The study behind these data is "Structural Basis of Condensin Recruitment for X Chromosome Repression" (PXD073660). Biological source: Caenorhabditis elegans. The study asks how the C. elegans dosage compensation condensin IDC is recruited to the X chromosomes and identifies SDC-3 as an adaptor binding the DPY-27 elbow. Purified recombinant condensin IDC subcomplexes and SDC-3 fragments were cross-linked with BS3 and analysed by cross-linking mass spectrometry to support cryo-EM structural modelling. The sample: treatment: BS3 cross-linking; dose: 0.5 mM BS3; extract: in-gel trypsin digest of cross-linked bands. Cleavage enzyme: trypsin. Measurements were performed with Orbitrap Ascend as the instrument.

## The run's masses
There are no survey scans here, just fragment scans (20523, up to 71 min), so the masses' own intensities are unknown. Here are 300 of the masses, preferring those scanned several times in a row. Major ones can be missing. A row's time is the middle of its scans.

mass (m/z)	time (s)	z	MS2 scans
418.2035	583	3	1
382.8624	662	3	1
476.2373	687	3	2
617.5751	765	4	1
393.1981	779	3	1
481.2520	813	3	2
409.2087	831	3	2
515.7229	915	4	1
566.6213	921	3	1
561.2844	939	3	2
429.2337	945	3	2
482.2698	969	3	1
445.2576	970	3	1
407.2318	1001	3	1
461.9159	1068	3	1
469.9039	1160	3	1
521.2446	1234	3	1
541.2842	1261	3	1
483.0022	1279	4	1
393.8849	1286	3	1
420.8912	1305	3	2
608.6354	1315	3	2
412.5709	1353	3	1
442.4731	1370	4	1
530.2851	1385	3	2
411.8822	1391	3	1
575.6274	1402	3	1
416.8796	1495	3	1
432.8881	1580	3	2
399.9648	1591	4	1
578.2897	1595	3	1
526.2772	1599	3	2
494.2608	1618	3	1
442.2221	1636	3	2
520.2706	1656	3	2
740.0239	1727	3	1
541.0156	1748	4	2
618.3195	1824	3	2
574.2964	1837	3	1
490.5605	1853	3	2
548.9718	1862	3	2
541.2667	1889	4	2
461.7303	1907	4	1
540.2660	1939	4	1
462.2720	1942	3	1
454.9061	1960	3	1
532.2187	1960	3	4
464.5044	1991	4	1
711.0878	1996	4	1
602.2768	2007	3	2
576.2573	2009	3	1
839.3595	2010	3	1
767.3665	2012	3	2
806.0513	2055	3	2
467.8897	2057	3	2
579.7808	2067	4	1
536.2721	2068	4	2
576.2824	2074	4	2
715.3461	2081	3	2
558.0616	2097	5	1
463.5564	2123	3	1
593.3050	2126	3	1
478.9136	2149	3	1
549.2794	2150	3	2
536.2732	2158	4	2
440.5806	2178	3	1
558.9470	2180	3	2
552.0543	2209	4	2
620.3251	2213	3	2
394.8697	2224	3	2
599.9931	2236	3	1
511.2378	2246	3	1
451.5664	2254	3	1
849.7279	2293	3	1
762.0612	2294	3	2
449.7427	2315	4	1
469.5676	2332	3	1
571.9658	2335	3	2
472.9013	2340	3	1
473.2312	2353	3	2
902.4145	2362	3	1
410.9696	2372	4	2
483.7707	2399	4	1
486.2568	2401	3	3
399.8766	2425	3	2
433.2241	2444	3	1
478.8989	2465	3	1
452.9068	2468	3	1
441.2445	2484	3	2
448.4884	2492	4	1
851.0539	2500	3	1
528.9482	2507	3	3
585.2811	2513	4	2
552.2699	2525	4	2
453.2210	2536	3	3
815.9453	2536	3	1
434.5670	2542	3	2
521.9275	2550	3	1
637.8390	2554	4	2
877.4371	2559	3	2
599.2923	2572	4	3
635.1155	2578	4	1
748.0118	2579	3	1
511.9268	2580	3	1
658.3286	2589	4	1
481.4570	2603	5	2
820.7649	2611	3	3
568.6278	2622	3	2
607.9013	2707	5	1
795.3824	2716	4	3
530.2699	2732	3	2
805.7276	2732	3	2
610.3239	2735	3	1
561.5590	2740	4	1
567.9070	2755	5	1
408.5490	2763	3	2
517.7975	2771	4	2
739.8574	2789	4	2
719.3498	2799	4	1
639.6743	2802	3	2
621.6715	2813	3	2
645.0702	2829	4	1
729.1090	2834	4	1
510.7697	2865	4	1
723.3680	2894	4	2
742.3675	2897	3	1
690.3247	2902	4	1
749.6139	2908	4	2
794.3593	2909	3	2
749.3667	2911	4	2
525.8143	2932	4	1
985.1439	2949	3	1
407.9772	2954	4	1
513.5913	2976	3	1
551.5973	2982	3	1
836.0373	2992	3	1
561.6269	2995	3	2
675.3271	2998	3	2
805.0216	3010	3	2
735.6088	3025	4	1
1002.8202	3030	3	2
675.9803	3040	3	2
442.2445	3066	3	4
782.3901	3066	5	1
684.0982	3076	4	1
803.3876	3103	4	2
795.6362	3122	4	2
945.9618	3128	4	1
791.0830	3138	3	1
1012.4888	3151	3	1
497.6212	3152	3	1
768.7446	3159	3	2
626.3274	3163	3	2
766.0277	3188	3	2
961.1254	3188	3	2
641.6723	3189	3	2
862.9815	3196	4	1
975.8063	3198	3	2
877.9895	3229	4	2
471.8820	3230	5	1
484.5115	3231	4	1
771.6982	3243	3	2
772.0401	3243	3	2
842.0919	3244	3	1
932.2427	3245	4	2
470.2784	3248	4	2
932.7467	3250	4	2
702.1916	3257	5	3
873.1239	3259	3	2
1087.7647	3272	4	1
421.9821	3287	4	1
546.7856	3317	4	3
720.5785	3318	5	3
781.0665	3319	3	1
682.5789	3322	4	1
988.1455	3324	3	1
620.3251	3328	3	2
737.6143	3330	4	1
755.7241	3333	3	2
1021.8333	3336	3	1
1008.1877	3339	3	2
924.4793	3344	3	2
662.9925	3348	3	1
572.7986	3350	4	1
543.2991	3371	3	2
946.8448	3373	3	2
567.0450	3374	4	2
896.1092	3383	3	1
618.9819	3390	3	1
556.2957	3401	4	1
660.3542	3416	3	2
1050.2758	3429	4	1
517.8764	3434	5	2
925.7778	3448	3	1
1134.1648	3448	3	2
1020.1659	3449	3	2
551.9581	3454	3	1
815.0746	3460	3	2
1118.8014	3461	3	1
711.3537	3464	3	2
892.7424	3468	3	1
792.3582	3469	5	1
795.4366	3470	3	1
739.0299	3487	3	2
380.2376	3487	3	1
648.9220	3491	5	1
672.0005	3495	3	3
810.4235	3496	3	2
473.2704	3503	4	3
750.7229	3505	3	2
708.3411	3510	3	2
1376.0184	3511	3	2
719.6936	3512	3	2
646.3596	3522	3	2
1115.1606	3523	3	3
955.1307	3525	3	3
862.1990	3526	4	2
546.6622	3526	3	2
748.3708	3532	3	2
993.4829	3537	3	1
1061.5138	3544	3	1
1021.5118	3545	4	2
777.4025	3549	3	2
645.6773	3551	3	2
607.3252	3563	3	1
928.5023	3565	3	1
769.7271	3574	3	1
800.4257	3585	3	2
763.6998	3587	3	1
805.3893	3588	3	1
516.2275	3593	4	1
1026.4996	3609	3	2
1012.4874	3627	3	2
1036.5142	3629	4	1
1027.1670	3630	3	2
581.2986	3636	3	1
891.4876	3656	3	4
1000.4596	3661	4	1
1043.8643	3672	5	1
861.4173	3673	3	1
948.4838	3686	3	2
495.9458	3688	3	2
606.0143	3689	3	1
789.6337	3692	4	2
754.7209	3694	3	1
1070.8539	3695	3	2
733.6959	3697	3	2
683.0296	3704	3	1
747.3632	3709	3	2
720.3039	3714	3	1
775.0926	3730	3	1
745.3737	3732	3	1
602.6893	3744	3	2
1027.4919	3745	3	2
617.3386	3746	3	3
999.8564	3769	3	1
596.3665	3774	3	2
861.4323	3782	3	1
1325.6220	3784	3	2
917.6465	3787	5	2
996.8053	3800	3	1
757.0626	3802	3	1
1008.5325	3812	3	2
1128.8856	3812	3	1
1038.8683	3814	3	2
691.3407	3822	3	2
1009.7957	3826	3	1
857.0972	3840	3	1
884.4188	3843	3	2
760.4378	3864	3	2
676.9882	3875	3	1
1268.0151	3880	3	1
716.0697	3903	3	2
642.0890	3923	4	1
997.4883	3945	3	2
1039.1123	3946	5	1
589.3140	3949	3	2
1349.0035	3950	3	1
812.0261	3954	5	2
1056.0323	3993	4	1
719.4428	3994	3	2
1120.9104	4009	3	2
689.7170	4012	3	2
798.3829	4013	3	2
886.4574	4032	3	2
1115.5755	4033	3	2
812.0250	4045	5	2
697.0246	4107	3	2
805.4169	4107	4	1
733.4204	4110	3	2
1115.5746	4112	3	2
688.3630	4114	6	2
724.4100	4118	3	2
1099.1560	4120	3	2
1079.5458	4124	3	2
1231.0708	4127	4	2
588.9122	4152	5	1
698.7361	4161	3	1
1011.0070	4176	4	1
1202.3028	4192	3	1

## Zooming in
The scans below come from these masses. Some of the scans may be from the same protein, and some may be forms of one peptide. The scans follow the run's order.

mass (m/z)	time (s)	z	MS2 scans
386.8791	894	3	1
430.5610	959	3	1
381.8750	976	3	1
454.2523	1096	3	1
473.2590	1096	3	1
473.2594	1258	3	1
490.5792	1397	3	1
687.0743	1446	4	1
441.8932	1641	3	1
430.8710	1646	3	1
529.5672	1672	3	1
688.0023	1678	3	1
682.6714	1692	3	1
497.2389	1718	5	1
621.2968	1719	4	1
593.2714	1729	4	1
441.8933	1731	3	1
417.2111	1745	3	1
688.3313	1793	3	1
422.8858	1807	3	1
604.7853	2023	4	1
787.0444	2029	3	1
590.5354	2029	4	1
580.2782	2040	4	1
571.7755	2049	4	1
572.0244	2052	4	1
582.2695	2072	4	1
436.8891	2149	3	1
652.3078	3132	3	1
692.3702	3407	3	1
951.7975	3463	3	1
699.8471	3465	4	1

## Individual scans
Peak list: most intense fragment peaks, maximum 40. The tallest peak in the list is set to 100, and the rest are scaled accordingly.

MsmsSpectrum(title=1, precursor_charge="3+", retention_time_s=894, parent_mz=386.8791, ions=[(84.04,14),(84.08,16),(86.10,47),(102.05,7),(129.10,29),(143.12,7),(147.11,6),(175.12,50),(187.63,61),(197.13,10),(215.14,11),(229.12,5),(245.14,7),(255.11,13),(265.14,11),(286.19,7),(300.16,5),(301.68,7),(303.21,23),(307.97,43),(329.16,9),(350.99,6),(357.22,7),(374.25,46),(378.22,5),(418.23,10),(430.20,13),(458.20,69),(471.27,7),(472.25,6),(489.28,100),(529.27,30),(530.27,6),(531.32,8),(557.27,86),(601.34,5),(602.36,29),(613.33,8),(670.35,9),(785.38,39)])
Fragment annotation:
175.12	y1
303.21	y2
374.25	y3
187.63	y3 2+
489.28	y4
245.14	y4 2+
602.36	y5
301.68	y5 2+
329.16	b2
458.20	b3
557.27	b4
670.35	b5
785.38	b6
286.19	y2-NH3
357.22	y3-NH3
471.27	y4-H2O
472.25	y4-NH3
430.20	a3
529.27	a4
229.12	internal EV
300.16	internal LDA
84.04	immonium E-H2O
84.08	immonium K-NH3
86.10	immonium L/I
102.05	immonium E
Sequence: (+57.02)-DREVLDAKR
How sure: tentative, 40%
Lower-ranked matches: DRE(+57.02)VLDAKR [speculative, 20%]; D(+57.02)REVLDAKR [speculative, 10%]; something unlisted [speculative, 30%]
These differ only in where the modification sits.

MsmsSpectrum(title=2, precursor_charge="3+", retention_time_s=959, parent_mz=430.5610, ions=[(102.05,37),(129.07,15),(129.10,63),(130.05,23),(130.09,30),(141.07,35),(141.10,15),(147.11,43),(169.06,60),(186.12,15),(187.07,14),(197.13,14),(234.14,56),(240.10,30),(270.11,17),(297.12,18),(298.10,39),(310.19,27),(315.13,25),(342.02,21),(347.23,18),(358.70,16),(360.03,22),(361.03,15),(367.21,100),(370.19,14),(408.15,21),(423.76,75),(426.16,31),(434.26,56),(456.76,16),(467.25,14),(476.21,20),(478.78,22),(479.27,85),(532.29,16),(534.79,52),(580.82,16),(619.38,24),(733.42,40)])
Fragment annotation:
147.11	y1
234.14	y2
347.23	y3
434.26	y4
619.38	y5
310.19	y5 2+
733.42	y6
367.21	y6 2+
423.76	y7 2+
580.82	y10 2+
187.07	b2
129.10	y1-H2O
130.09	y1-NH3
358.70	y6-NH3 2+
478.78	y8-H2O 2+
479.27	y8-NH3 2+
169.06	b2-H2O
298.10	b3-H2O
426.16	b4-H2O
102.05	a1
297.12	internal GEQ-H2O
315.13	internal GEQ
Sequence: EGEQINK(+57.02)SLSK
How sure: good, 90%

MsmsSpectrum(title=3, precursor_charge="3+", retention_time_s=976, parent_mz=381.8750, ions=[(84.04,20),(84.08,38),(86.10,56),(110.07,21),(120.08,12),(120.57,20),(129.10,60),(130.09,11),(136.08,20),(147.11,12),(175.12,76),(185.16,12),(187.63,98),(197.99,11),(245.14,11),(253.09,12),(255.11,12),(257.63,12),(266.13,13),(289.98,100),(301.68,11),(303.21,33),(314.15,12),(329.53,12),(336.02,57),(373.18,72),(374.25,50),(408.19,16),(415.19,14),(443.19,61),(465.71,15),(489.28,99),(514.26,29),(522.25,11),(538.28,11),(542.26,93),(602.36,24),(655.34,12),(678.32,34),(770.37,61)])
Fragment annotation:
175.12	y1
303.21	y2
374.25	y3
187.63	y3 2+
489.28	y4
245.14	y4 2+
602.36	y5
301.68	y5 2+
329.53	y8 3+
314.15	b2
443.19	b3
542.26	b4
655.34	b5
770.37	b6
415.19	a3
514.26	a4
84.04	immonium E-H2O
84.08	immonium K-NH3
86.10	immonium L/I
Sequence: (+42.01)-DREVLDAKR
How sure: tentative, 55%
Lower-ranked matches: something unlisted [tentative, 45%]

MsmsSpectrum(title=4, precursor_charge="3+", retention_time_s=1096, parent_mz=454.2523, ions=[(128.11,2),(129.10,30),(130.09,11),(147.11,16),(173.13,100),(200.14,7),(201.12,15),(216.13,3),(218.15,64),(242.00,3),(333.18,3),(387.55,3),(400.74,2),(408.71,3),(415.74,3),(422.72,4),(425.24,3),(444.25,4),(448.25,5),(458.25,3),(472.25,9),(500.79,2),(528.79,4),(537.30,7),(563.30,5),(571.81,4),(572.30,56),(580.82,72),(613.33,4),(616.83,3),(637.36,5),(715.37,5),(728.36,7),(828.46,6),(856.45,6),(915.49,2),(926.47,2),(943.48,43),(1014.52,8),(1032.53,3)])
Fragment annotation:
147.11	y1
218.15	y2
333.18	y3
415.74	y7 2+
537.30	y9 2+
580.82	y10 2+
387.55	y10 3+
637.36	y11 2+
425.24	y11 3+
201.12	b2
408.71	b7 2+
915.49	b8
458.25	b8 2+
572.30	b10 2+
129.10	y1-H2O
130.09	y1-NH3
200.14	y2-H2O
528.79	y9-NH3 2+
571.81	y10-H2O 2+
563.30	b10-H2O 2+
173.13	a2
448.25	p-H2O 3+
216.13	internal SK
Sequence: SLSKDREVLDAK
How sure: firm, 99%

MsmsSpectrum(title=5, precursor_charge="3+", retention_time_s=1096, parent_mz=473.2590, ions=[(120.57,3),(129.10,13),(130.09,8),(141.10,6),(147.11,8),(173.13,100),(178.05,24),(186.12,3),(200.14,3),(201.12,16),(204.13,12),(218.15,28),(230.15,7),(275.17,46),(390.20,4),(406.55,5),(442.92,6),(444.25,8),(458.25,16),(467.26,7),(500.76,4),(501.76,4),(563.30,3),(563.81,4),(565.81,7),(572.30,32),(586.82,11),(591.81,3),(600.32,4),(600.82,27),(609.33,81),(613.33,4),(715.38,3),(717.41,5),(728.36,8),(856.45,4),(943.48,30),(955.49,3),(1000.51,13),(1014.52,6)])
Relative to scan 4, the neutral mass is about 57.02 Da heavier. The peaks in common include that scan's b2, b8 2+, y1 and y2. Moved by the same mass, divided by the ion's charge: scan 4's b10 2+ to 600.82, y3 to 390.20, y7 2+ to 444.25, y9 2+ to 565.81, y10 2+ to 609.33.
Fragment annotation:
147.11	y1
218.15	y2
390.20	y3
444.25	y7 2+
501.76	y8 2+
565.81	y9 2+
609.33	y10 2+
406.55	y10 3+
201.12	b2
458.25	b8 2+
600.82	b10 2+
129.10	y1-H2O
130.09	y1-NH3
200.14	y2-H2O
600.32	y10-H2O 2+
591.81	b10-H2O 2+
173.13	a2
467.26	p-H2O 3+
Sequence: SLSKDREVLD(+57.02)AK
How sure: fair, 70%
Lower-ranked matches: something unlisted [speculative, 30%]

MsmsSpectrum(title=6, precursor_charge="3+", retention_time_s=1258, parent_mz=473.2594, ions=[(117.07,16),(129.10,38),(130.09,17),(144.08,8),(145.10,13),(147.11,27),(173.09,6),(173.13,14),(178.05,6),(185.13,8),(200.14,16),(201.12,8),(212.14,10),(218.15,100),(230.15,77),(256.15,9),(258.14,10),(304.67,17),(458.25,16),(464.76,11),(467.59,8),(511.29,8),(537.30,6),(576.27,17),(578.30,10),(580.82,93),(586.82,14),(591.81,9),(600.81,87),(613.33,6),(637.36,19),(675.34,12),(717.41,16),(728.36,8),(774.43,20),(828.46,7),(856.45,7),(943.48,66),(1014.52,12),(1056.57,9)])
Fragment annotation:
147.11	y1
218.15	y2
537.30	y9 2+
580.82	y10 2+
637.36	y11 2+
258.14	b2
600.81	b10 2+
129.10	y1-H2O
130.09	y1-NH3
200.14	y2-H2O
201.12	y2-NH3
1056.57	y9-NH3
591.81	b10-H2O 2+
117.07	a1
230.15	a2
467.59	p-NH3 3+
Sequence: (+57.02)-SLSKDREVLDAK
How sure: tentative, 40%
Lower-ranked matches: something unlisted [tentative, 60%]

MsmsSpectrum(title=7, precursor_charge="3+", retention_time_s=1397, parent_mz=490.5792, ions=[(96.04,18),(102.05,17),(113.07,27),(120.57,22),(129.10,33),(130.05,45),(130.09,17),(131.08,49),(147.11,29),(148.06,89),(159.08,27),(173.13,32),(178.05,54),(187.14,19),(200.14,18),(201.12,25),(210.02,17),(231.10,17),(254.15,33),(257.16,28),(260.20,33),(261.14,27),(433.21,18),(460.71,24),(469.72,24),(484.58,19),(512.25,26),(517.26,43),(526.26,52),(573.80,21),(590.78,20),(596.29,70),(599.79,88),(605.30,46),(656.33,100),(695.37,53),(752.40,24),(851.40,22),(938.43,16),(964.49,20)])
Fragment annotation:
148.06	y1
261.14	y2
599.79	y11 2+
656.33	y12 2+
159.08	b2
512.25	b10 2+
605.30	b12 2+
130.05	y1-H2O
590.78	y11-H2O 2+
254.15	b3-H2O
596.29	b12-H2O 2+
131.08	a2
484.58	p-H2O 3+
173.13	internal SI-CO
201.12	internal SI
102.05	immonium E
Sequence: GTIANDKGEHVSIE
How sure: good, 90%

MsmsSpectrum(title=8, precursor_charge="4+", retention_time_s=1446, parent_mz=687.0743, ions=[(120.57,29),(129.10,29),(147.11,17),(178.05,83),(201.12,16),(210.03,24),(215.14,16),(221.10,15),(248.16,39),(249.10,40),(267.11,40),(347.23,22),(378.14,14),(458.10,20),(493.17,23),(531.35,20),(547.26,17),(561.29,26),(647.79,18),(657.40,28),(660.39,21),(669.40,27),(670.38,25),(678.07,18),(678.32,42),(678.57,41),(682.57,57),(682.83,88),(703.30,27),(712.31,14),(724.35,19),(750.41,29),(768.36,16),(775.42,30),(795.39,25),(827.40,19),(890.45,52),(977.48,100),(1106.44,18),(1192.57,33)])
Fragment annotation:
147.11	y1
248.16	y2
347.23	y3
531.35	y5
660.39	y6
775.42	y7
890.45	y8
977.48	y9
1192.57	y11
267.11	b2
129.10	y1-H2O
249.10	b2-H2O
378.14	b3-H2O
493.17	b4-H2O
647.79	b12-H2O 2+
768.36	b14-H2O 2+
682.57	p-H2O 4+
201.12	internal VT
682.83	p-H2O 4+ isotope
Sequence: EHEDSKAANSKDIQSQSDDEALVTK
How sure: good, 90%

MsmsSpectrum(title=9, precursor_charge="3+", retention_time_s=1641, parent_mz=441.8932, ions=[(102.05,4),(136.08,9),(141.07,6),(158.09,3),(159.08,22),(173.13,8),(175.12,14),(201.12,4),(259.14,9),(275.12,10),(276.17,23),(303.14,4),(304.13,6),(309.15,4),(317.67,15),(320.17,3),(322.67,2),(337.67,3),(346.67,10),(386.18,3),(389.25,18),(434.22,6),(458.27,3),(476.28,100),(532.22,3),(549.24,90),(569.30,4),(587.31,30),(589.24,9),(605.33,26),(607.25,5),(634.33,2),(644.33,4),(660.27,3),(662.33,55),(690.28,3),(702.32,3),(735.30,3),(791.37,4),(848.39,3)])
Fragment annotation:
175.12	y1
276.17	y2
389.25	y3
476.28	y4
320.17	b2
434.22	b3
549.24	b4
275.12	b4 2+
662.33	b5
848.39	b6
158.09	y1-NH3
259.14	y2-NH3
458.27	y4-H2O
644.33	y5-H2O
322.67	y5-H2O 2+
303.14	b2-NH3
532.22	b4-NH3
634.33	a5
173.13	internal SL-CO
201.12	internal SL
386.18	internal RND
136.08	immonium Y
Sequence: YRNDLE(+57.02)SLTR
How sure: tentative, 50%
Lower-ranked matches: something unlisted [tentative, 50%]

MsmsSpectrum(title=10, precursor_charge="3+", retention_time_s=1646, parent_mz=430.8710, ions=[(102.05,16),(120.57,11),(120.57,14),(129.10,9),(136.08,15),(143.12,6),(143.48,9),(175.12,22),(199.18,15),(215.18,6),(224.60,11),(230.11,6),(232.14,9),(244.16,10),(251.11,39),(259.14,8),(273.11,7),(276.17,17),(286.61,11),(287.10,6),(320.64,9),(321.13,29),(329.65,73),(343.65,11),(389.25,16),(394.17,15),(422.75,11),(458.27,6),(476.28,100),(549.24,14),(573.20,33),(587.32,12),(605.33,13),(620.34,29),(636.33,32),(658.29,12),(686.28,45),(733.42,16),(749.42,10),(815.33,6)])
Fragment annotation:
175.12	y1
276.17	y2
389.25	y3
476.28	y4
605.33	y5
573.20	b4
287.10	b4 2+
686.28	b5
343.65	b5 2+
815.33	b6
259.14	y2-NH3
458.27	y4-H2O
587.32	y5-H2O
658.29	a5
102.05	immonium E
136.08	immonium Y
Sequence: YRNDLESLTR and an aluminium ion in place of three protons (+23.958 Da), position not fixed by the fragments
How sure: good, 90%

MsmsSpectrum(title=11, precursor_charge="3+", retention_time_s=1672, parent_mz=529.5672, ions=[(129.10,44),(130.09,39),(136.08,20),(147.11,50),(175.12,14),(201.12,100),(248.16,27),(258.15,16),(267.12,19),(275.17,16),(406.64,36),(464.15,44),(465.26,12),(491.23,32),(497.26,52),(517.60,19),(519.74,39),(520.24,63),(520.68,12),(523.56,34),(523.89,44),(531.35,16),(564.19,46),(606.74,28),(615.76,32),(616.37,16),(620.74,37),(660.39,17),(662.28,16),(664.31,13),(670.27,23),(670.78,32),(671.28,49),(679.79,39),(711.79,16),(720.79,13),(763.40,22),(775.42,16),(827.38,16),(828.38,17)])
Compared with scan 8, this peptide measures about 1158.59 Da lighter. Recurring here: scan 8's y1, y2, y5, y6 and y7.
Fragment annotation:
147.11	y1
248.16	y2
531.35	y5
660.39	y6
775.42	y7
615.76	y11 2+
679.79	y12 2+
491.23	y13 3+
129.10	y1-H2O
130.09	y1-NH3
670.78	y12-H2O 2+
671.28	y12-NH3 2+
201.12	a2
523.56	p-H2O 3+
523.89	p-NH3 3+
Sequence: DIQSQSDDEALVTK plus a calcium ion in place of two protons (+37.947 Da), site not determined
How sure: good, 90%

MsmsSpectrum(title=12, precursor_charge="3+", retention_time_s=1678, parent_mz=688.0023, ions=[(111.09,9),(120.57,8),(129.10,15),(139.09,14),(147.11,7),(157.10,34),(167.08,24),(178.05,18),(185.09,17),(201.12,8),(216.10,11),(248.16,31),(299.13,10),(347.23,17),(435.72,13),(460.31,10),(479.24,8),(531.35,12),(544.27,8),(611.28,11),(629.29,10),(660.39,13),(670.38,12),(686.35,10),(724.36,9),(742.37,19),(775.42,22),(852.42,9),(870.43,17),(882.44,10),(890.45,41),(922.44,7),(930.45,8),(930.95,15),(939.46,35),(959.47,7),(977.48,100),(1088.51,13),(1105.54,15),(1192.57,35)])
Relative to scan 8, this peptide measures about 683.28 Da lighter. The peaks in common include that scan's y2, y3, y5, y6, y7, y8, y9 and y11.
Fragment annotation:
147.11	y1
248.16	y2
347.23	y3
460.31	y4
531.35	y5
660.39	y6
775.42	y7
890.45	y8
977.48	y9
1105.54	y10
1192.57	y11
882.44	y16 2+
939.46	y17 2+
185.09	b2
299.13	b3
629.29	b6
742.37	b7
870.43	b8
435.72	b8 2+
479.24	b9 2+
129.10	y1-H2O
959.47	y9-H2O
1088.51	y10-NH3
544.27	y10-H2O 2+
930.45	y17-H2O 2+
930.95	y17-NH3 2+
167.08	b2-H2O
611.28	b6-H2O
724.36	b7-H2O
852.42	b8-H2O
157.10	a2
201.12	internal VT
216.10	internal QS
Sequence: (+42.01)-AANSKDIQSQSDDEALVTK
How sure: fair, 75%
Lower-ranked matches: something unlisted [speculative, 25%]

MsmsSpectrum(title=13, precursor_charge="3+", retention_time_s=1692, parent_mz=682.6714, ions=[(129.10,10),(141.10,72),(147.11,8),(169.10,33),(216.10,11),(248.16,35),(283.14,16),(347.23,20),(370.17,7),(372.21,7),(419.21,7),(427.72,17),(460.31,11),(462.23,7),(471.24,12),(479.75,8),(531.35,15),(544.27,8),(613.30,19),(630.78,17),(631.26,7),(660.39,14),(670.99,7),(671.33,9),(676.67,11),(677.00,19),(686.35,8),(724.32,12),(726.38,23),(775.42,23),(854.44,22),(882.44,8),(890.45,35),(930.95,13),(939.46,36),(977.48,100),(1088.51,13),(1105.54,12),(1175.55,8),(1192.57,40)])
Relative to scan 8, the neutral mass is about 699.28 Da lighter. Shared peaks include scan 8's y2, y3, y5, y6, y7, y8, y9 and y11.
Fragment annotation:
147.11	y1
248.16	y2
347.23	y3
460.31	y4
531.35	y5
660.39	y6
775.42	y7
890.45	y8
977.48	y9
1105.54	y10
1192.57	y11
882.44	y16 2+
939.46	y17 2+
169.10	b2
283.14	b3
370.17	b4
613.30	b6
726.38	b7
854.44	b8
427.72	b8 2+
471.24	b9 2+
129.10	y1-H2O
1088.51	y10-NH3
544.27	y10-H2O 2+
1175.55	y11-NH3
930.95	y17-NH3 2+
419.21	b8-NH3 2+
462.23	b9-H2O 2+
141.10	a2
676.67	p-H2O 3+
677.00	p-NH3 3+
216.10	internal QS
Sequence: (+26.02)-AANSKDIQSQSDDEALVTK
How sure: fair, 75%
Lower-ranked matches: something unlisted [speculative, 25%]

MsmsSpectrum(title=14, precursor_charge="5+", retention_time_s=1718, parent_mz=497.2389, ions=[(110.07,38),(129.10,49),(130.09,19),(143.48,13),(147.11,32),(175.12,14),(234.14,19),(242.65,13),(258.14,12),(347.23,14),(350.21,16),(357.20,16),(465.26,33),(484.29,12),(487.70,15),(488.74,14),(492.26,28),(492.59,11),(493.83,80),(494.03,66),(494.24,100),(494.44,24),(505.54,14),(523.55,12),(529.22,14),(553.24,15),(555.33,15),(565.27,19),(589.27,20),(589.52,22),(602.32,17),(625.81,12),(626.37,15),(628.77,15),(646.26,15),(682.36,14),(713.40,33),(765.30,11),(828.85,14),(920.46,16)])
Fragment annotation:
147.11	y1
234.14	y2
347.23	y3
484.29	y4
242.65	y4 2+
555.33	y5
713.40	y7
357.20	y7 2+
682.36	y13 2+
628.77	b10 2+
505.54	b12 3+
529.22	b13 3+
828.85	b14 2+
129.10	y1-H2O
130.09	y1-NH3
487.70	b8-NH3 2+
493.83	p-NH3 5+
110.07	immonium H
494.03	p-NH3 5+ isotope
494.24	p-NH3 5+ 2nd isotope
494.44	p-NH3 5+ 3rd isotope
Sequence: KMEESRDDQHEEAALSAAHLSK
How sure: firm, 99%

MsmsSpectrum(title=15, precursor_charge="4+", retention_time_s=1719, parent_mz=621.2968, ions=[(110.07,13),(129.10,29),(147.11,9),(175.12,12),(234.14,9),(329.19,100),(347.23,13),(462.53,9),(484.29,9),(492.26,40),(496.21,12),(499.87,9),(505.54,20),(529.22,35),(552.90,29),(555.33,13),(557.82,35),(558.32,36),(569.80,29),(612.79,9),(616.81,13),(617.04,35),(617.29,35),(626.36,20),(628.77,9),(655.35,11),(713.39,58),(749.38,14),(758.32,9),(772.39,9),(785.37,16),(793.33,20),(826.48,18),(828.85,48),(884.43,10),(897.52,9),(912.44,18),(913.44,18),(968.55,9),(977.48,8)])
The same neutral mass as scan 14, at another charge and at about the same time. Shared peaks include that scan's b13 3+, b14 2+, y1, y2, y3, y4, y5 and y7.
Fragment annotation:
147.11	y1
234.14	y2
347.23	y3
484.29	y4
555.33	y5
626.36	y6
713.39	y7
826.48	y8
897.52	y9
968.55	y10
785.37	y21 3+
496.21	b8 2+
628.77	b10 2+
462.53	b11 3+
505.54	b12 3+
793.33	b13 2+
529.22	b13 3+
828.85	b14 2+
552.90	b14 3+
129.10	y1-H2O
617.04	p-NH3 4+
110.07	immonium H
617.29	p-NH3 4+ isotope
Sequence: KMEESRDDQHEEAALSAAHLSK
How sure: firm, 99%

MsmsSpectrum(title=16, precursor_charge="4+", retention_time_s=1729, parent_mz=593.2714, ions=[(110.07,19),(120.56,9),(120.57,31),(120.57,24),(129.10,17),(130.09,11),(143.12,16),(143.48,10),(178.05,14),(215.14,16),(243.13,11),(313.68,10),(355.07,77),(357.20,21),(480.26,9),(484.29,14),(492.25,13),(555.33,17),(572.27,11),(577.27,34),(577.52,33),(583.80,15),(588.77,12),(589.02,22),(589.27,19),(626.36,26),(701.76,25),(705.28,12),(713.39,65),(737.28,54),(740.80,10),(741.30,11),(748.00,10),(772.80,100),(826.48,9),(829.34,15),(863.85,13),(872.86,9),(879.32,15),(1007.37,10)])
Compared with scan 15, this peptide measures about 112.10 Da lighter. The peaks in common include that scan's y4, y5, y6, y7 and y8. Moved by the same mass, divided by the ion's charge: that scan's b13 2+ to 737.28 (b12 2+ here), b14 2+ to 772.80 (b13 2+ here).
Fragment annotation:
484.29	y4
555.33	y5
626.36	y6
313.68	y6 2+
713.39	y7
357.20	y7 2+
826.48	y8
879.32	b7
1007.37	b8
701.76	b11 2+
737.28	b12 2+
772.80	b13 2+
829.34	b14 2+
872.86	b15 2+
129.10	y1-H2O
130.09	y1-NH3
863.85	b15-H2O 2+
577.27	p-CH4SO 4+
588.77	p-H2O 4+
589.02	p-NH3 4+
110.07	immonium H
577.52	p-CH4SO 4+ isotope
589.27	p-NH3 4+ isotope
Sequence: M(+15.99)EESRDDQHEEAALSAAHLSK
How sure: good, 90%

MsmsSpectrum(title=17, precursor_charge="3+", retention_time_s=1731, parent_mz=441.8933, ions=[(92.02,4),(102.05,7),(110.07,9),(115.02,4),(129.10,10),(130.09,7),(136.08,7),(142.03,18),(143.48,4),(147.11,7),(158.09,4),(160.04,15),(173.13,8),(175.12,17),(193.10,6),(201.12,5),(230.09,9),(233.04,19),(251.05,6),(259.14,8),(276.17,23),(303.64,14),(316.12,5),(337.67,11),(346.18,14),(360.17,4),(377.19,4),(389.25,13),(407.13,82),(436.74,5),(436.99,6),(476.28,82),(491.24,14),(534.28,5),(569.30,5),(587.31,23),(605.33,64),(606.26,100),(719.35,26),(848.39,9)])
Against scan 10, the neutral mass is about 33.07 Da heavier. Shared peaks include scan 10's y1, y2, y3, y4 and y5. Moved by the same mass, divided by the ion's charge: scan 10's b4 to 606.26, b4 2+ to 303.64, b5 to 719.35, b6 to 848.39.
Fragment annotation:
175.12	y1
276.17	y2
389.25	y3
476.28	y4
605.33	y5
377.19	b2
491.24	b3
606.26	b4
303.64	b4 2+
719.35	b5
848.39	b6
158.09	y1-NH3
259.14	y2-NH3
587.31	y5-H2O
360.17	b2-NH3
193.10	a1
173.13	internal SL-CO
201.12	internal SL
102.05	immonium E
136.08	immonium Y
Sequence: (+57.02)-YRNDLESLTR
How sure: fair, 75%
Lower-ranked matches: something unlisted [speculative, 25%]

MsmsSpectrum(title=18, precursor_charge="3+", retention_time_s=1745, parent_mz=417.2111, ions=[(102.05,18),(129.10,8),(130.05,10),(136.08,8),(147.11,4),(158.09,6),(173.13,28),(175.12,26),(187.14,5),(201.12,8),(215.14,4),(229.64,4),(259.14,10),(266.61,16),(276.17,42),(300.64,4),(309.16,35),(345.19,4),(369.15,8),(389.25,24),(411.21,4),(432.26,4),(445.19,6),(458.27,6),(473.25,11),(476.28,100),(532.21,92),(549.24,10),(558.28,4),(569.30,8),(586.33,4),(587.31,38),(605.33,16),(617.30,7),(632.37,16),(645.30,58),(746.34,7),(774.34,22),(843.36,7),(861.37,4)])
Compared with scan 10, the neutral mass is about 40.98 Da lighter. Shared peaks include scan 10's y1, y2, y3, y4 and y5. Shifted by that mass, divided by the ion's charge: scan 10's b4 to 532.21, b4 2+ to 266.61, b5 to 645.30, b6 to 774.34.
Fragment annotation:
175.12	y1
276.17	y2
389.25	y3
476.28	y4
605.33	y5
532.21	b4
266.61	b4 2+
645.30	b5
774.34	b6
861.37	b7
158.09	y1-NH3
259.14	y2-NH3
458.27	y4-H2O
229.64	y4-H2O 2+
587.31	y5-H2O
843.36	b7-H2O
617.30	a5
746.34	a6
411.21	p-H2O 3+
173.13	internal SL-CO
187.14	internal LT-CO
201.12	internal SL
215.14	internal LT
369.15	internal RN(-17.03)D
445.19	internal DLES
102.05	immonium E
136.08	immonium Y
Sequence: YRN(-17.03)DLESLTR
How sure: fair, 70%
Lower-ranked matches: something unlisted [speculative, 30%]

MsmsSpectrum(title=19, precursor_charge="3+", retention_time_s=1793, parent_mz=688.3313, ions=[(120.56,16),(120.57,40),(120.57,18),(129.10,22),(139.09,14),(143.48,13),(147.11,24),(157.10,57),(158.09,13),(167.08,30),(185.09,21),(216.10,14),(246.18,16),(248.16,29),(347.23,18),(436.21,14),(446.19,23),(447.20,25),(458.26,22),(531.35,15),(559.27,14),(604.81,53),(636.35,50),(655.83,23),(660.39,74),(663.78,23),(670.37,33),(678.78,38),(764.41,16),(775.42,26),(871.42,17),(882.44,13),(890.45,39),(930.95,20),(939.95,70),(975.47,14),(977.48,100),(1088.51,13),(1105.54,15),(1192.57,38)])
Against scan 8, the neutral mass is about 682.30 Da lighter. Recurring here: that scan's y2, y3, y5, y6, y7, y8, y9 and y11.
Fragment annotation:
147.11	y1
248.16	y2
347.23	y3
531.35	y5
660.39	y6
775.42	y7
890.45	y8
977.48	y9
1105.54	y10
1192.57	y11
871.42	b8
436.21	b8 2+
129.10	y1-H2O
1088.51	y10-NH3
Sequence: AANSK(+43.01)DIQSQSDDEALVTK
How sure: fair, 65%
Lower-ranked matches: (+43.01)-AANSKDIQSQSDDEALVTK [speculative, 15%]; something unlisted [speculative, 20%]
These differ only in where the modification sits.

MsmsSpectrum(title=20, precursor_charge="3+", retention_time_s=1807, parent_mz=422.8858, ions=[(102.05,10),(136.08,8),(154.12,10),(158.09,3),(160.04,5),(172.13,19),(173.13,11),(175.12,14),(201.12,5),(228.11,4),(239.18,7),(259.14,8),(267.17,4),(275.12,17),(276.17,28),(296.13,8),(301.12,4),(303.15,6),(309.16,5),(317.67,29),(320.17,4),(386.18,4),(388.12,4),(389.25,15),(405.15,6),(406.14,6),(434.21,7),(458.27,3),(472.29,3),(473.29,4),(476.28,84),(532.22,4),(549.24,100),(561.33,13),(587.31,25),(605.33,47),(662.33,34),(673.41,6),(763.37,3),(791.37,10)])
Against scan 10, the neutral mass is about 23.96 Da lighter. Shared peaks include scan 10's y1, y2, y3, y4 and y5. Shifted by that mass, divided by the ion's charge: scan 10's b4 to 549.24, b4 2+ to 275.12, b5 to 662.33, b6 to 791.37.
Fragment annotation:
175.12	y1
276.17	y2
389.25	y3
476.28	y4
605.33	y5
320.17	b2
434.21	b3
549.24	b4
275.12	b4 2+
662.33	b5
791.37	b6
158.09	y1-NH3
259.14	y2-NH3
458.27	y4-H2O
587.31	y5-H2O
303.15	b2-NH3
532.22	b4-NH3
763.37	a6
173.13	internal SL-CO
201.12	internal SL
386.18	internal RND
102.05	immonium E
136.08	immonium Y
Sequence: YRNDLESLTR
How sure: firm, 99%

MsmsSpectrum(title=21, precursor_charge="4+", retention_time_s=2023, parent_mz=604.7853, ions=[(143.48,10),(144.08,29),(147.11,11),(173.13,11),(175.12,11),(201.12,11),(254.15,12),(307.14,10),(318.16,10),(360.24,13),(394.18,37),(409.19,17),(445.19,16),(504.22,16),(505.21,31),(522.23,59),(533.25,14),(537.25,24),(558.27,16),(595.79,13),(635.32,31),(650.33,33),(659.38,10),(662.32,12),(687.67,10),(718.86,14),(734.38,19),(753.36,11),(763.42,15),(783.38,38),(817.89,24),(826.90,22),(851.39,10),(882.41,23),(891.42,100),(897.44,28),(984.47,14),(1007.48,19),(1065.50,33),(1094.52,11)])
Fragment annotation: no ion series assigned
Sequence: none found

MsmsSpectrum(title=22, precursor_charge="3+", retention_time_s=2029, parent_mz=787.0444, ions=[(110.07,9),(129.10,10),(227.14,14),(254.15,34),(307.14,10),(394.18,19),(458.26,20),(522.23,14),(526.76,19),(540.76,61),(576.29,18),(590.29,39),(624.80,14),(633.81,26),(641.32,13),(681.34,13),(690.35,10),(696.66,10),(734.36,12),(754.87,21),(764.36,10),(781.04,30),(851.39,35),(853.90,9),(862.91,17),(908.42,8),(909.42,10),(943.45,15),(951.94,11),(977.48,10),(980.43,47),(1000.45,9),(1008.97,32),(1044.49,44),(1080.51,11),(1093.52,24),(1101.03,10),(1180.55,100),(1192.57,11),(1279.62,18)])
Fragment annotation:
307.14	y2
394.18	y3
522.23	y4
764.36	y6
851.39	y7
980.43	y8
1093.52	y9
1180.55	y10
1279.62	y11
951.94	y16 2+
1008.97	y17 2+
1044.49	y18 2+
696.66	y18 3+
1101.03	y19 2+
734.36	y19 3+
943.45	b9
1080.51	b10
540.76	b10 2+
590.29	b11 2+
633.81	b12 2+
690.35	b13 2+
754.87	b14 2+
862.91	b16 2+
129.10	y1-H2O
1000.45	y17-NH3 2+
254.15	b3-H2O
624.80	b12-H2O 2+
681.34	b13-H2O 2+
853.90	b16-H2O 2+
781.04	p-H2O 3+
110.07	immonium H
Sequence: GTIANDK(+57.02)GEHVSIESEIQSC(+57.02)K
How sure: tentative, 40%
Lower-ranked matches: GTIAND(+57.02)KGEHVSIESEIQSC(+57.02)K [speculative, 15%]; GTIANDKGE(+57.02)HVSIESEIQSC(+57.02)K [speculative, 15%]; something unlisted [speculative, 30%]
These differ only in where the modification sits.

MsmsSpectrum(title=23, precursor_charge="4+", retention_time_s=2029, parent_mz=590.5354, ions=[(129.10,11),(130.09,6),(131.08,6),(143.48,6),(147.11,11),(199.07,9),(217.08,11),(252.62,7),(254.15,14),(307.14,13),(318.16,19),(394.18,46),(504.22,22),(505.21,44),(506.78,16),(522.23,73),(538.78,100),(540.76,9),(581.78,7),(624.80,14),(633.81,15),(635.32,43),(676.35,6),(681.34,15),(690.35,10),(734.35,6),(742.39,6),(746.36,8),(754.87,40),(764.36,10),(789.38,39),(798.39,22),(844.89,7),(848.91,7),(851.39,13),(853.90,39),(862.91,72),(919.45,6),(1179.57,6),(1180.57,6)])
Fragment annotation:
147.11	y1
307.14	y2
394.18	y3
522.23	y4
635.32	y5
318.16	y5 2+
764.36	y6
851.39	y7
734.35	y19 3+
540.76	b10 2+
1179.57	b11
633.81	b12 2+
690.35	b13 2+
754.87	b14 2+
798.39	b15 2+
862.91	b16 2+
919.45	b17 2+
129.10	y1-H2O
130.09	y1-NH3
504.22	y4-H2O
505.21	y4-NH3
252.62	y4-H2O 2+
746.36	y6-H2O
254.15	b3-H2O
581.78	b11-NH3 2+
624.80	b12-H2O 2+
681.34	b13-H2O 2+
789.38	b15-H2O 2+
853.90	b16-H2O 2+
131.08	a2
199.07	internal ES-H2O
217.08	internal ES
Sequence: GTIANDKGEH(+57.02)VSIESEIQSC(+57.02)K
How sure: speculative, 25%
Lower-ranked matches: GTIANDK(+57.02)GEHVSIESEIQSC(+57.02)K [speculative, 25%]; GTIAND(+57.02)KGEHVSIESEIQSC(+57.02)K [speculative, 10%]; GTIANDKGE(+57.02)HVSIESEIQSC(+57.02)K [speculative, 10%]; something unlisted [speculative, 30%]
These differ only in where the modification sits.

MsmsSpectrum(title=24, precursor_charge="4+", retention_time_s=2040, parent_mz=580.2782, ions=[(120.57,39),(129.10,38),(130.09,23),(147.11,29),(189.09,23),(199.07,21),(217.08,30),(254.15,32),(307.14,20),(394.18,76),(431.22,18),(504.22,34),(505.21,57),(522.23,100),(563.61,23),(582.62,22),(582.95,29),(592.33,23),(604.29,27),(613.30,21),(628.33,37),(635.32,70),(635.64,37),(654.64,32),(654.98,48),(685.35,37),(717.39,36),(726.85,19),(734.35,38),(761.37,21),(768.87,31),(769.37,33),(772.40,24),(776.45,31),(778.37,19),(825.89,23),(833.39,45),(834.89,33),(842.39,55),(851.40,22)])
Fragment annotation:
147.11	y1
307.14	y2
394.18	y3
522.23	y4
635.32	y5
851.40	y7
582.95	y15 3+
613.30	b12 2+
734.35	b14 2+
842.39	b16 2+
129.10	y1-H2O
130.09	y1-NH3
504.22	y4-H2O
505.21	y4-NH3
833.39	y7-H2O
254.15	b3-H2O
604.29	b12-H2O 2+
768.87	b15-H2O 2+
189.09	internal ES-CO
199.07	internal ES-H2O
217.08	internal ES
769.37	b15-H2O 2+ isotope
Sequence: GTIANDKGEH(+15.99)VSIESEIQSC(+57.02)K
How sure: speculative, 35%
Lower-ranked matches: something unlisted [fair, 65%]

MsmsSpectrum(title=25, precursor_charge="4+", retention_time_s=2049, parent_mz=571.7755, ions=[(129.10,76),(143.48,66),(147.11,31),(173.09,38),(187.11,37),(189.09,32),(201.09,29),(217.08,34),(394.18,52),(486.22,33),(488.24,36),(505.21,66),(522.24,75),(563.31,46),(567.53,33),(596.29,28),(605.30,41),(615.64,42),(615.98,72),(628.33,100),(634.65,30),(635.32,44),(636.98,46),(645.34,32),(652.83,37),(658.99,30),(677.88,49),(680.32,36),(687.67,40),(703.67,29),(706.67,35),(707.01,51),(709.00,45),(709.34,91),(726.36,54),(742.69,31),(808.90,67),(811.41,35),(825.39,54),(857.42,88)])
Fragment annotation:
147.11	y1
394.18	y3
522.24	y4
635.32	y5
596.29	b12 2+
652.83	b13 2+
825.39	b16 2+
129.10	y1-H2O
505.21	y4-NH3
857.42	y15-NH3 2+
567.53	p-NH3 4+
Sequence: GT(-18.01)IANDKGEHVSIESEIQSC(+57.02)K
How sure: speculative, 15%
Lower-ranked matches: GTIANDKGEHVSIES(-18.01)EIQSC(+57.02)K [speculative, 5%]; GTIANDKGEHVS(-18.01)IESEIQSC(+57.02)K [speculative, 5%]; something unlisted [fair, 75%]
These differ only in where the modification sits.

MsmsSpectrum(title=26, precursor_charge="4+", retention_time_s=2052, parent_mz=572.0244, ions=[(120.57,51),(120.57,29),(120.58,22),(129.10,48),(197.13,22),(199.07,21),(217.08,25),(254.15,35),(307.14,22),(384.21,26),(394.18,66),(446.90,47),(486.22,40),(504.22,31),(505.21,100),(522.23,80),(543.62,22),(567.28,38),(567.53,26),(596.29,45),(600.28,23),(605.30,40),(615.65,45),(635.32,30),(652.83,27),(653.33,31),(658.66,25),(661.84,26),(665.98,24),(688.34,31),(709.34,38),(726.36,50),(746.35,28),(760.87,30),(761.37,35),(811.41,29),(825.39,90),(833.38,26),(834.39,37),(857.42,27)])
Fragment annotation: no ion series assigned
Sequence: not identified

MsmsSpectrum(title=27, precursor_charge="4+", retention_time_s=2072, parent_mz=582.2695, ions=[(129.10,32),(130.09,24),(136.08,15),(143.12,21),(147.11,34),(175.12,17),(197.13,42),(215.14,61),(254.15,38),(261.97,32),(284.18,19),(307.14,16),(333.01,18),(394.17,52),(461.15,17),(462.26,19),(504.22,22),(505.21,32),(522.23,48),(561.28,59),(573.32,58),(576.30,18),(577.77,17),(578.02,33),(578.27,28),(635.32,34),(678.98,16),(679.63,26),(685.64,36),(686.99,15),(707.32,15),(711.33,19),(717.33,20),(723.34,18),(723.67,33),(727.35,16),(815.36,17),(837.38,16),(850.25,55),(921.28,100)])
Fragment annotation:
147.11	y1
307.14	y2
394.17	y3
522.23	y4
635.32	y5
685.64	y18 3+
723.34	y19 3+
129.10	y1-H2O
130.09	y1-NH3
504.22	y4-H2O
505.21	y4-NH3
254.15	b3-H2O
837.38	b16-H2O 2+
577.77	p-H2O 4+
578.02	p-NH3 4+
578.27	p-NH3 4+ isotope
723.67	y19 3+ isotope
Sequence: GTIANDKGEHVSIESEIQSC(+57.02)K with an aluminium ion in place of three protons (+23.958 Da); the site is not settled
How sure: tentative, 40%
Lower-ranked matches: something unlisted [tentative, 60%]

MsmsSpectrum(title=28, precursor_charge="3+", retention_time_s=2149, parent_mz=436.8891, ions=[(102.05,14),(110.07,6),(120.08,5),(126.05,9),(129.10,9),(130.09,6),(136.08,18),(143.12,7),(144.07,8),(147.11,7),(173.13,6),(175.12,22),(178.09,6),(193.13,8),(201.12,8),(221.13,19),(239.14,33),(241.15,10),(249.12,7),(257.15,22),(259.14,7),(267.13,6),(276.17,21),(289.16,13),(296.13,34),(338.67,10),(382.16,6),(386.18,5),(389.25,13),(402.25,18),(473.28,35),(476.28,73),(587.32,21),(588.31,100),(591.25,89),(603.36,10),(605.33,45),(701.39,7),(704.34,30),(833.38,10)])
Relative to scan 20, the neutral mass is about 42.01 Da heavier. Shared peaks include scan 20's y1, y2, y3, y4 and y5. Shifted by that mass, divided by the ion's charge: scan 20's b4 to 591.25, b4 2+ to 296.13, b5 to 704.34, b6 to 833.38.
Fragment annotation:
175.12	y1
276.17	y2
389.25	y3
476.28	y4
605.33	y5
591.25	b4
296.13	b4 2+
704.34	b5
833.38	b6
259.14	y2-NH3
587.32	y5-H2O
178.09	a1
173.13	internal SL-CO
201.12	internal SL
386.18	internal RND
102.05	immonium E
136.08	immonium Y
Sequence: (+42.01)-YRNDLESLTR
How sure: good, 85%
Lower-ranked matches: something unlisted [speculative, 15%]

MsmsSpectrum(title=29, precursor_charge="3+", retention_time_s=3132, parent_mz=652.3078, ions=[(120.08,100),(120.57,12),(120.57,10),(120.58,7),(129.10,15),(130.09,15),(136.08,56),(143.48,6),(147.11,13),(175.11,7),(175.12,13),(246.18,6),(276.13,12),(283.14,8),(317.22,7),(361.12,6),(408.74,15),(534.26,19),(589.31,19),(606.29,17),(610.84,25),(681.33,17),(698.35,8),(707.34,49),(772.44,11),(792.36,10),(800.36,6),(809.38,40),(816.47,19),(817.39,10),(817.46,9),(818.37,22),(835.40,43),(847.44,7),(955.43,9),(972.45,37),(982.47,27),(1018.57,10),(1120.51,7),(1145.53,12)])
Fragment annotation:
147.11	y1
246.18	y2
317.22	y3
606.29	y5
707.34	y6
835.40	y7
982.47	y8
1145.53	y9
1120.51	b8
129.10	y1-H2O
130.09	y1-NH3
817.39	y7-H2O
818.37	y7-NH3
792.36	b6-H2O
955.43	b7-H2O
276.13	internal FQ
361.12	internal C(+57.02)EA
120.08	immonium F
136.08	immonium Y
Sequence: K(+43.01)YEAFQYFQTC(+57.02)EAVK
How sure: fair, 65%
Lower-ranked matches: (+43.01)-KYEAFQYFQTC(+57.02)EAVK [speculative, 20%]; something unlisted [speculative, 15%]
These differ only in where the modification sits.

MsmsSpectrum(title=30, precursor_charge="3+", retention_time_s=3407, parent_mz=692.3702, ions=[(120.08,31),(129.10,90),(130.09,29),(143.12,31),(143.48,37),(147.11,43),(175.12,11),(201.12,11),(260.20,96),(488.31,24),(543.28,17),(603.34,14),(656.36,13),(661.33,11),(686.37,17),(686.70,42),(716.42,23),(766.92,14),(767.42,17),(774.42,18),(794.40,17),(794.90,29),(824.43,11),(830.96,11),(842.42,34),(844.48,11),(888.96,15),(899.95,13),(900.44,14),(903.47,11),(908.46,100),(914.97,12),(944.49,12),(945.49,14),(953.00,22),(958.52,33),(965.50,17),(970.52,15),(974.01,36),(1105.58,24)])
Fragment annotation:
147.11	y1
260.20	y2
488.31	y4
603.34	y5
716.42	y6
844.48	y7
958.52	y8
1105.58	y9
766.92	y13 2+
824.43	y14 2+
888.96	y15 2+
945.49	y16 2+
974.01	y17 2+
543.28	b5
656.36	b6
842.42	b8
970.52	b9
794.40	b14 2+
908.46	b16 2+
129.10	y1-H2O
130.09	y1-NH3
965.50	y17-NH3 2+
899.95	b16-NH3 2+
686.37	p-H2O 3+
686.70	p-NH3 3+
120.08	immonium F
767.42	y13 2+ isotope
794.90	b14 2+ isotope
Sequence: KGIEDLGEKFNQLDLDLK
How sure: firm, 99%

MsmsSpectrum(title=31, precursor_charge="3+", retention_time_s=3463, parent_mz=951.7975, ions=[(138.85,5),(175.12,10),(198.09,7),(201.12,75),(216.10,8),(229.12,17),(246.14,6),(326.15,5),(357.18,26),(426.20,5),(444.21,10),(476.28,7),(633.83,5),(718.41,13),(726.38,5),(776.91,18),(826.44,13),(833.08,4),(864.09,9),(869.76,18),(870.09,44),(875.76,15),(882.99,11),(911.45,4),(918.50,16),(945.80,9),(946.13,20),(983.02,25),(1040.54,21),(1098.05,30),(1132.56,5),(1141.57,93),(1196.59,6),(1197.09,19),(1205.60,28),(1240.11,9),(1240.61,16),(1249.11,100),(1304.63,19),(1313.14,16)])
Fragment annotation:
175.12	y1
476.28	y4
718.41	y6
633.83	y10 2+
726.38	y11 2+
776.91	y12 2+
826.44	y13 2+
882.99	y14 2+
918.50	y15 2+
983.02	y16 2+
1040.54	y17 2+
1098.05	y18 2+
1141.57	y19 2+
1205.60	y20 2+
1249.11	y21 2+
833.08	y21 3+
1313.14	y22 2+
875.76	y22 3+
229.12	b2
357.18	b3
444.21	b4
1132.56	y19-H2O 2+
1196.59	y20-H2O 2+
1197.09	y20-NH3 2+
1240.11	y21-H2O 2+
1240.61	y21-NH3 2+
1304.63	y22-NH3 2+
426.20	b4-H2O
201.12	a2
945.80	p-H2O 3+
946.13	p-NH3 3+
198.09	internal QS-H2O
216.10	internal QS
Sequence: DIQSQSDDEALVTK(+57.02)YRNDLESLTR
How sure: fair, 80%
Lower-ranked matches: DIQSQSDDEALVTKYRND(+57.02)LESLTR [speculative, 10%]
These differ only in where the modification sits.

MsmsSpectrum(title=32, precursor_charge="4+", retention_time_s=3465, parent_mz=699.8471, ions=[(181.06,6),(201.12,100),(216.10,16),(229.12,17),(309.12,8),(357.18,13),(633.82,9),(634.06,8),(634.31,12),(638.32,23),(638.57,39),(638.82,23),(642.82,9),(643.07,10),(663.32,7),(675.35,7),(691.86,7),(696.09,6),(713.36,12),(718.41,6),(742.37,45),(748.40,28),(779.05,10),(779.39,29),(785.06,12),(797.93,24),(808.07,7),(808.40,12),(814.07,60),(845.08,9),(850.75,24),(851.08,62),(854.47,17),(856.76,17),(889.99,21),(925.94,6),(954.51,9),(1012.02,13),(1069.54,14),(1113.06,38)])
Fragment annotation:
718.41	y6
633.82	y10 2+
748.40	y12 2+
797.93	y13 2+
854.47	y14 2+
889.99	y15 2+
954.51	y16 2+
1012.02	y17 2+
1069.54	y18 2+
713.36	y18 3+
1113.06	y19 2+
742.37	y19 3+
785.06	y20 3+
814.07	y21 3+
856.76	y22 3+
642.82	y22 4+
229.12	b2
357.18	b3
201.12	a2
216.10	internal QS
643.07	y22 4+ isotope
Sequence: DIQSQSDDEALVTKYRNDLESLTR
How sure: firm, 99%

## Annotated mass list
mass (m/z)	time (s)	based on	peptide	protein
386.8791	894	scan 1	(+57.02)-DREVLDAKR (only a guess)	mix-1, if the peptide is right
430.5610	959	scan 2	EGEQINK(+57.02)SLSK	mix-1
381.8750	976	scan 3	(+42.01)-DREVLDAKR (uncertain)	mix-1, if the peptide is right
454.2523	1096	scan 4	SLSKDREVLDAK	mix-1
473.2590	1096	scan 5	SLSKDREVLD(+57.02)AK (uncertain)	mix-1, if the peptide is right
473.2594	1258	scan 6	(+57.02)-SLSKDREVLDAK (only a guess)	mix-1, if the peptide is right
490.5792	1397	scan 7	GTIANDKGEHVSIE	mix-1
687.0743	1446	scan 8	EHEDSKAANSKDIQSQSDDEALVTK	mix-1
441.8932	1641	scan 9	YRNDLE(+57.02)SLTR (uncertain)	mix-1, if the peptide is right
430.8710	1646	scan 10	YRNDLESLTR with an aluminium ion in place of three protons (+23.958 Da) (unlocalised)	mix-1
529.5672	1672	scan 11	DIQSQSDDEALVTK with a calcium ion in place of two protons (+37.947 Da); the site is not settled	mix-1
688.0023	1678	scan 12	(+42.01)-AANSKDIQSQSDDEALVTK (uncertain)	mix-1, if the peptide is right
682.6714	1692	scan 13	(+26.02)-AANSKDIQSQSDDEALVTK (uncertain)	mix-1, if the peptide is right
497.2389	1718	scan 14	KMEESRDDQHEEAALSAAHLSK	mix-1
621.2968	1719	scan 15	KMEESRDDQHEEAALSAAHLSK	mix-1
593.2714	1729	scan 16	M(+15.99)EESRDDQHEEAALSAAHLSK	mix-1
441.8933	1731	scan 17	(+57.02)-YRNDLESLTR (uncertain)	mix-1, if the peptide is right
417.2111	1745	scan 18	YRN(-17.03)DLESLTR (uncertain)	mix-1, if the peptide is right
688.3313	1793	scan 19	AANSK(+43.01)DIQSQSDDEALVTK (uncertain)	mix-1, if the peptide is right
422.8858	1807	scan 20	YRNDLESLTR	mix-1
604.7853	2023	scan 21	no label	-
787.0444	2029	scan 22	GTIANDK(+57.02)GEHVSIESEIQSC(+57.02)K (only a guess)	mix-1, if the peptide is right
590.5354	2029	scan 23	GTIANDKGEH(+57.02)VSIESEIQSC(+57.02)K (only a guess)	mix-1, if the peptide is right
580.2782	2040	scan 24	GTIANDKGEH(+15.99)VSIESEIQSC(+57.02)K (only a guess)	mix-1, if the peptide is right
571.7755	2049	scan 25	GT(-18.01)IANDKGEHVSIESEIQSC(+57.02)K (only a guess)	mix-1, if the peptide is right
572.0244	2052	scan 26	no label	-
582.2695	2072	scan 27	GTIANDKGEHVSIESEIQSC(+57.02)K with an aluminium ion in place of three protons (+23.958 Da); the site is not settled (only a guess)	mix-1, if the peptide is right
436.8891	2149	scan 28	(+42.01)-YRNDLESLTR	mix-1
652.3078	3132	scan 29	K(+43.01)YEAFQYFQTC(+57.02)EAVK (site uncertain)	mix-1
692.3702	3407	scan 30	KGIEDLGEKFNQLDLDLK	mix-1
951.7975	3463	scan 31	DIQSQSDDEALVTK(+57.02)YRNDLESLTR (site uncertain)	mix-1
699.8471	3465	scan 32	DIQSQSDDEALVTKYRNDLESLTR	mix-1

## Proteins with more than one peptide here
- Scans 2, 4, 7, 8, 10, 11, 14, 15, 16, 20, 28, 29, 30, 31 and 32: 11 peptides of Mitotic chromosome and X-chromosome-associated protein mix-1 (mix-1, Q09591). These scans cover residues 234-248, 259-276, 284-305, 329-347 and 350-398 of its 1244 residues. Scans 1, 3, 5, 6, 9, 12, 13, 17, 18, 19, 22, 23, 24, 25 and 27 may belong here too.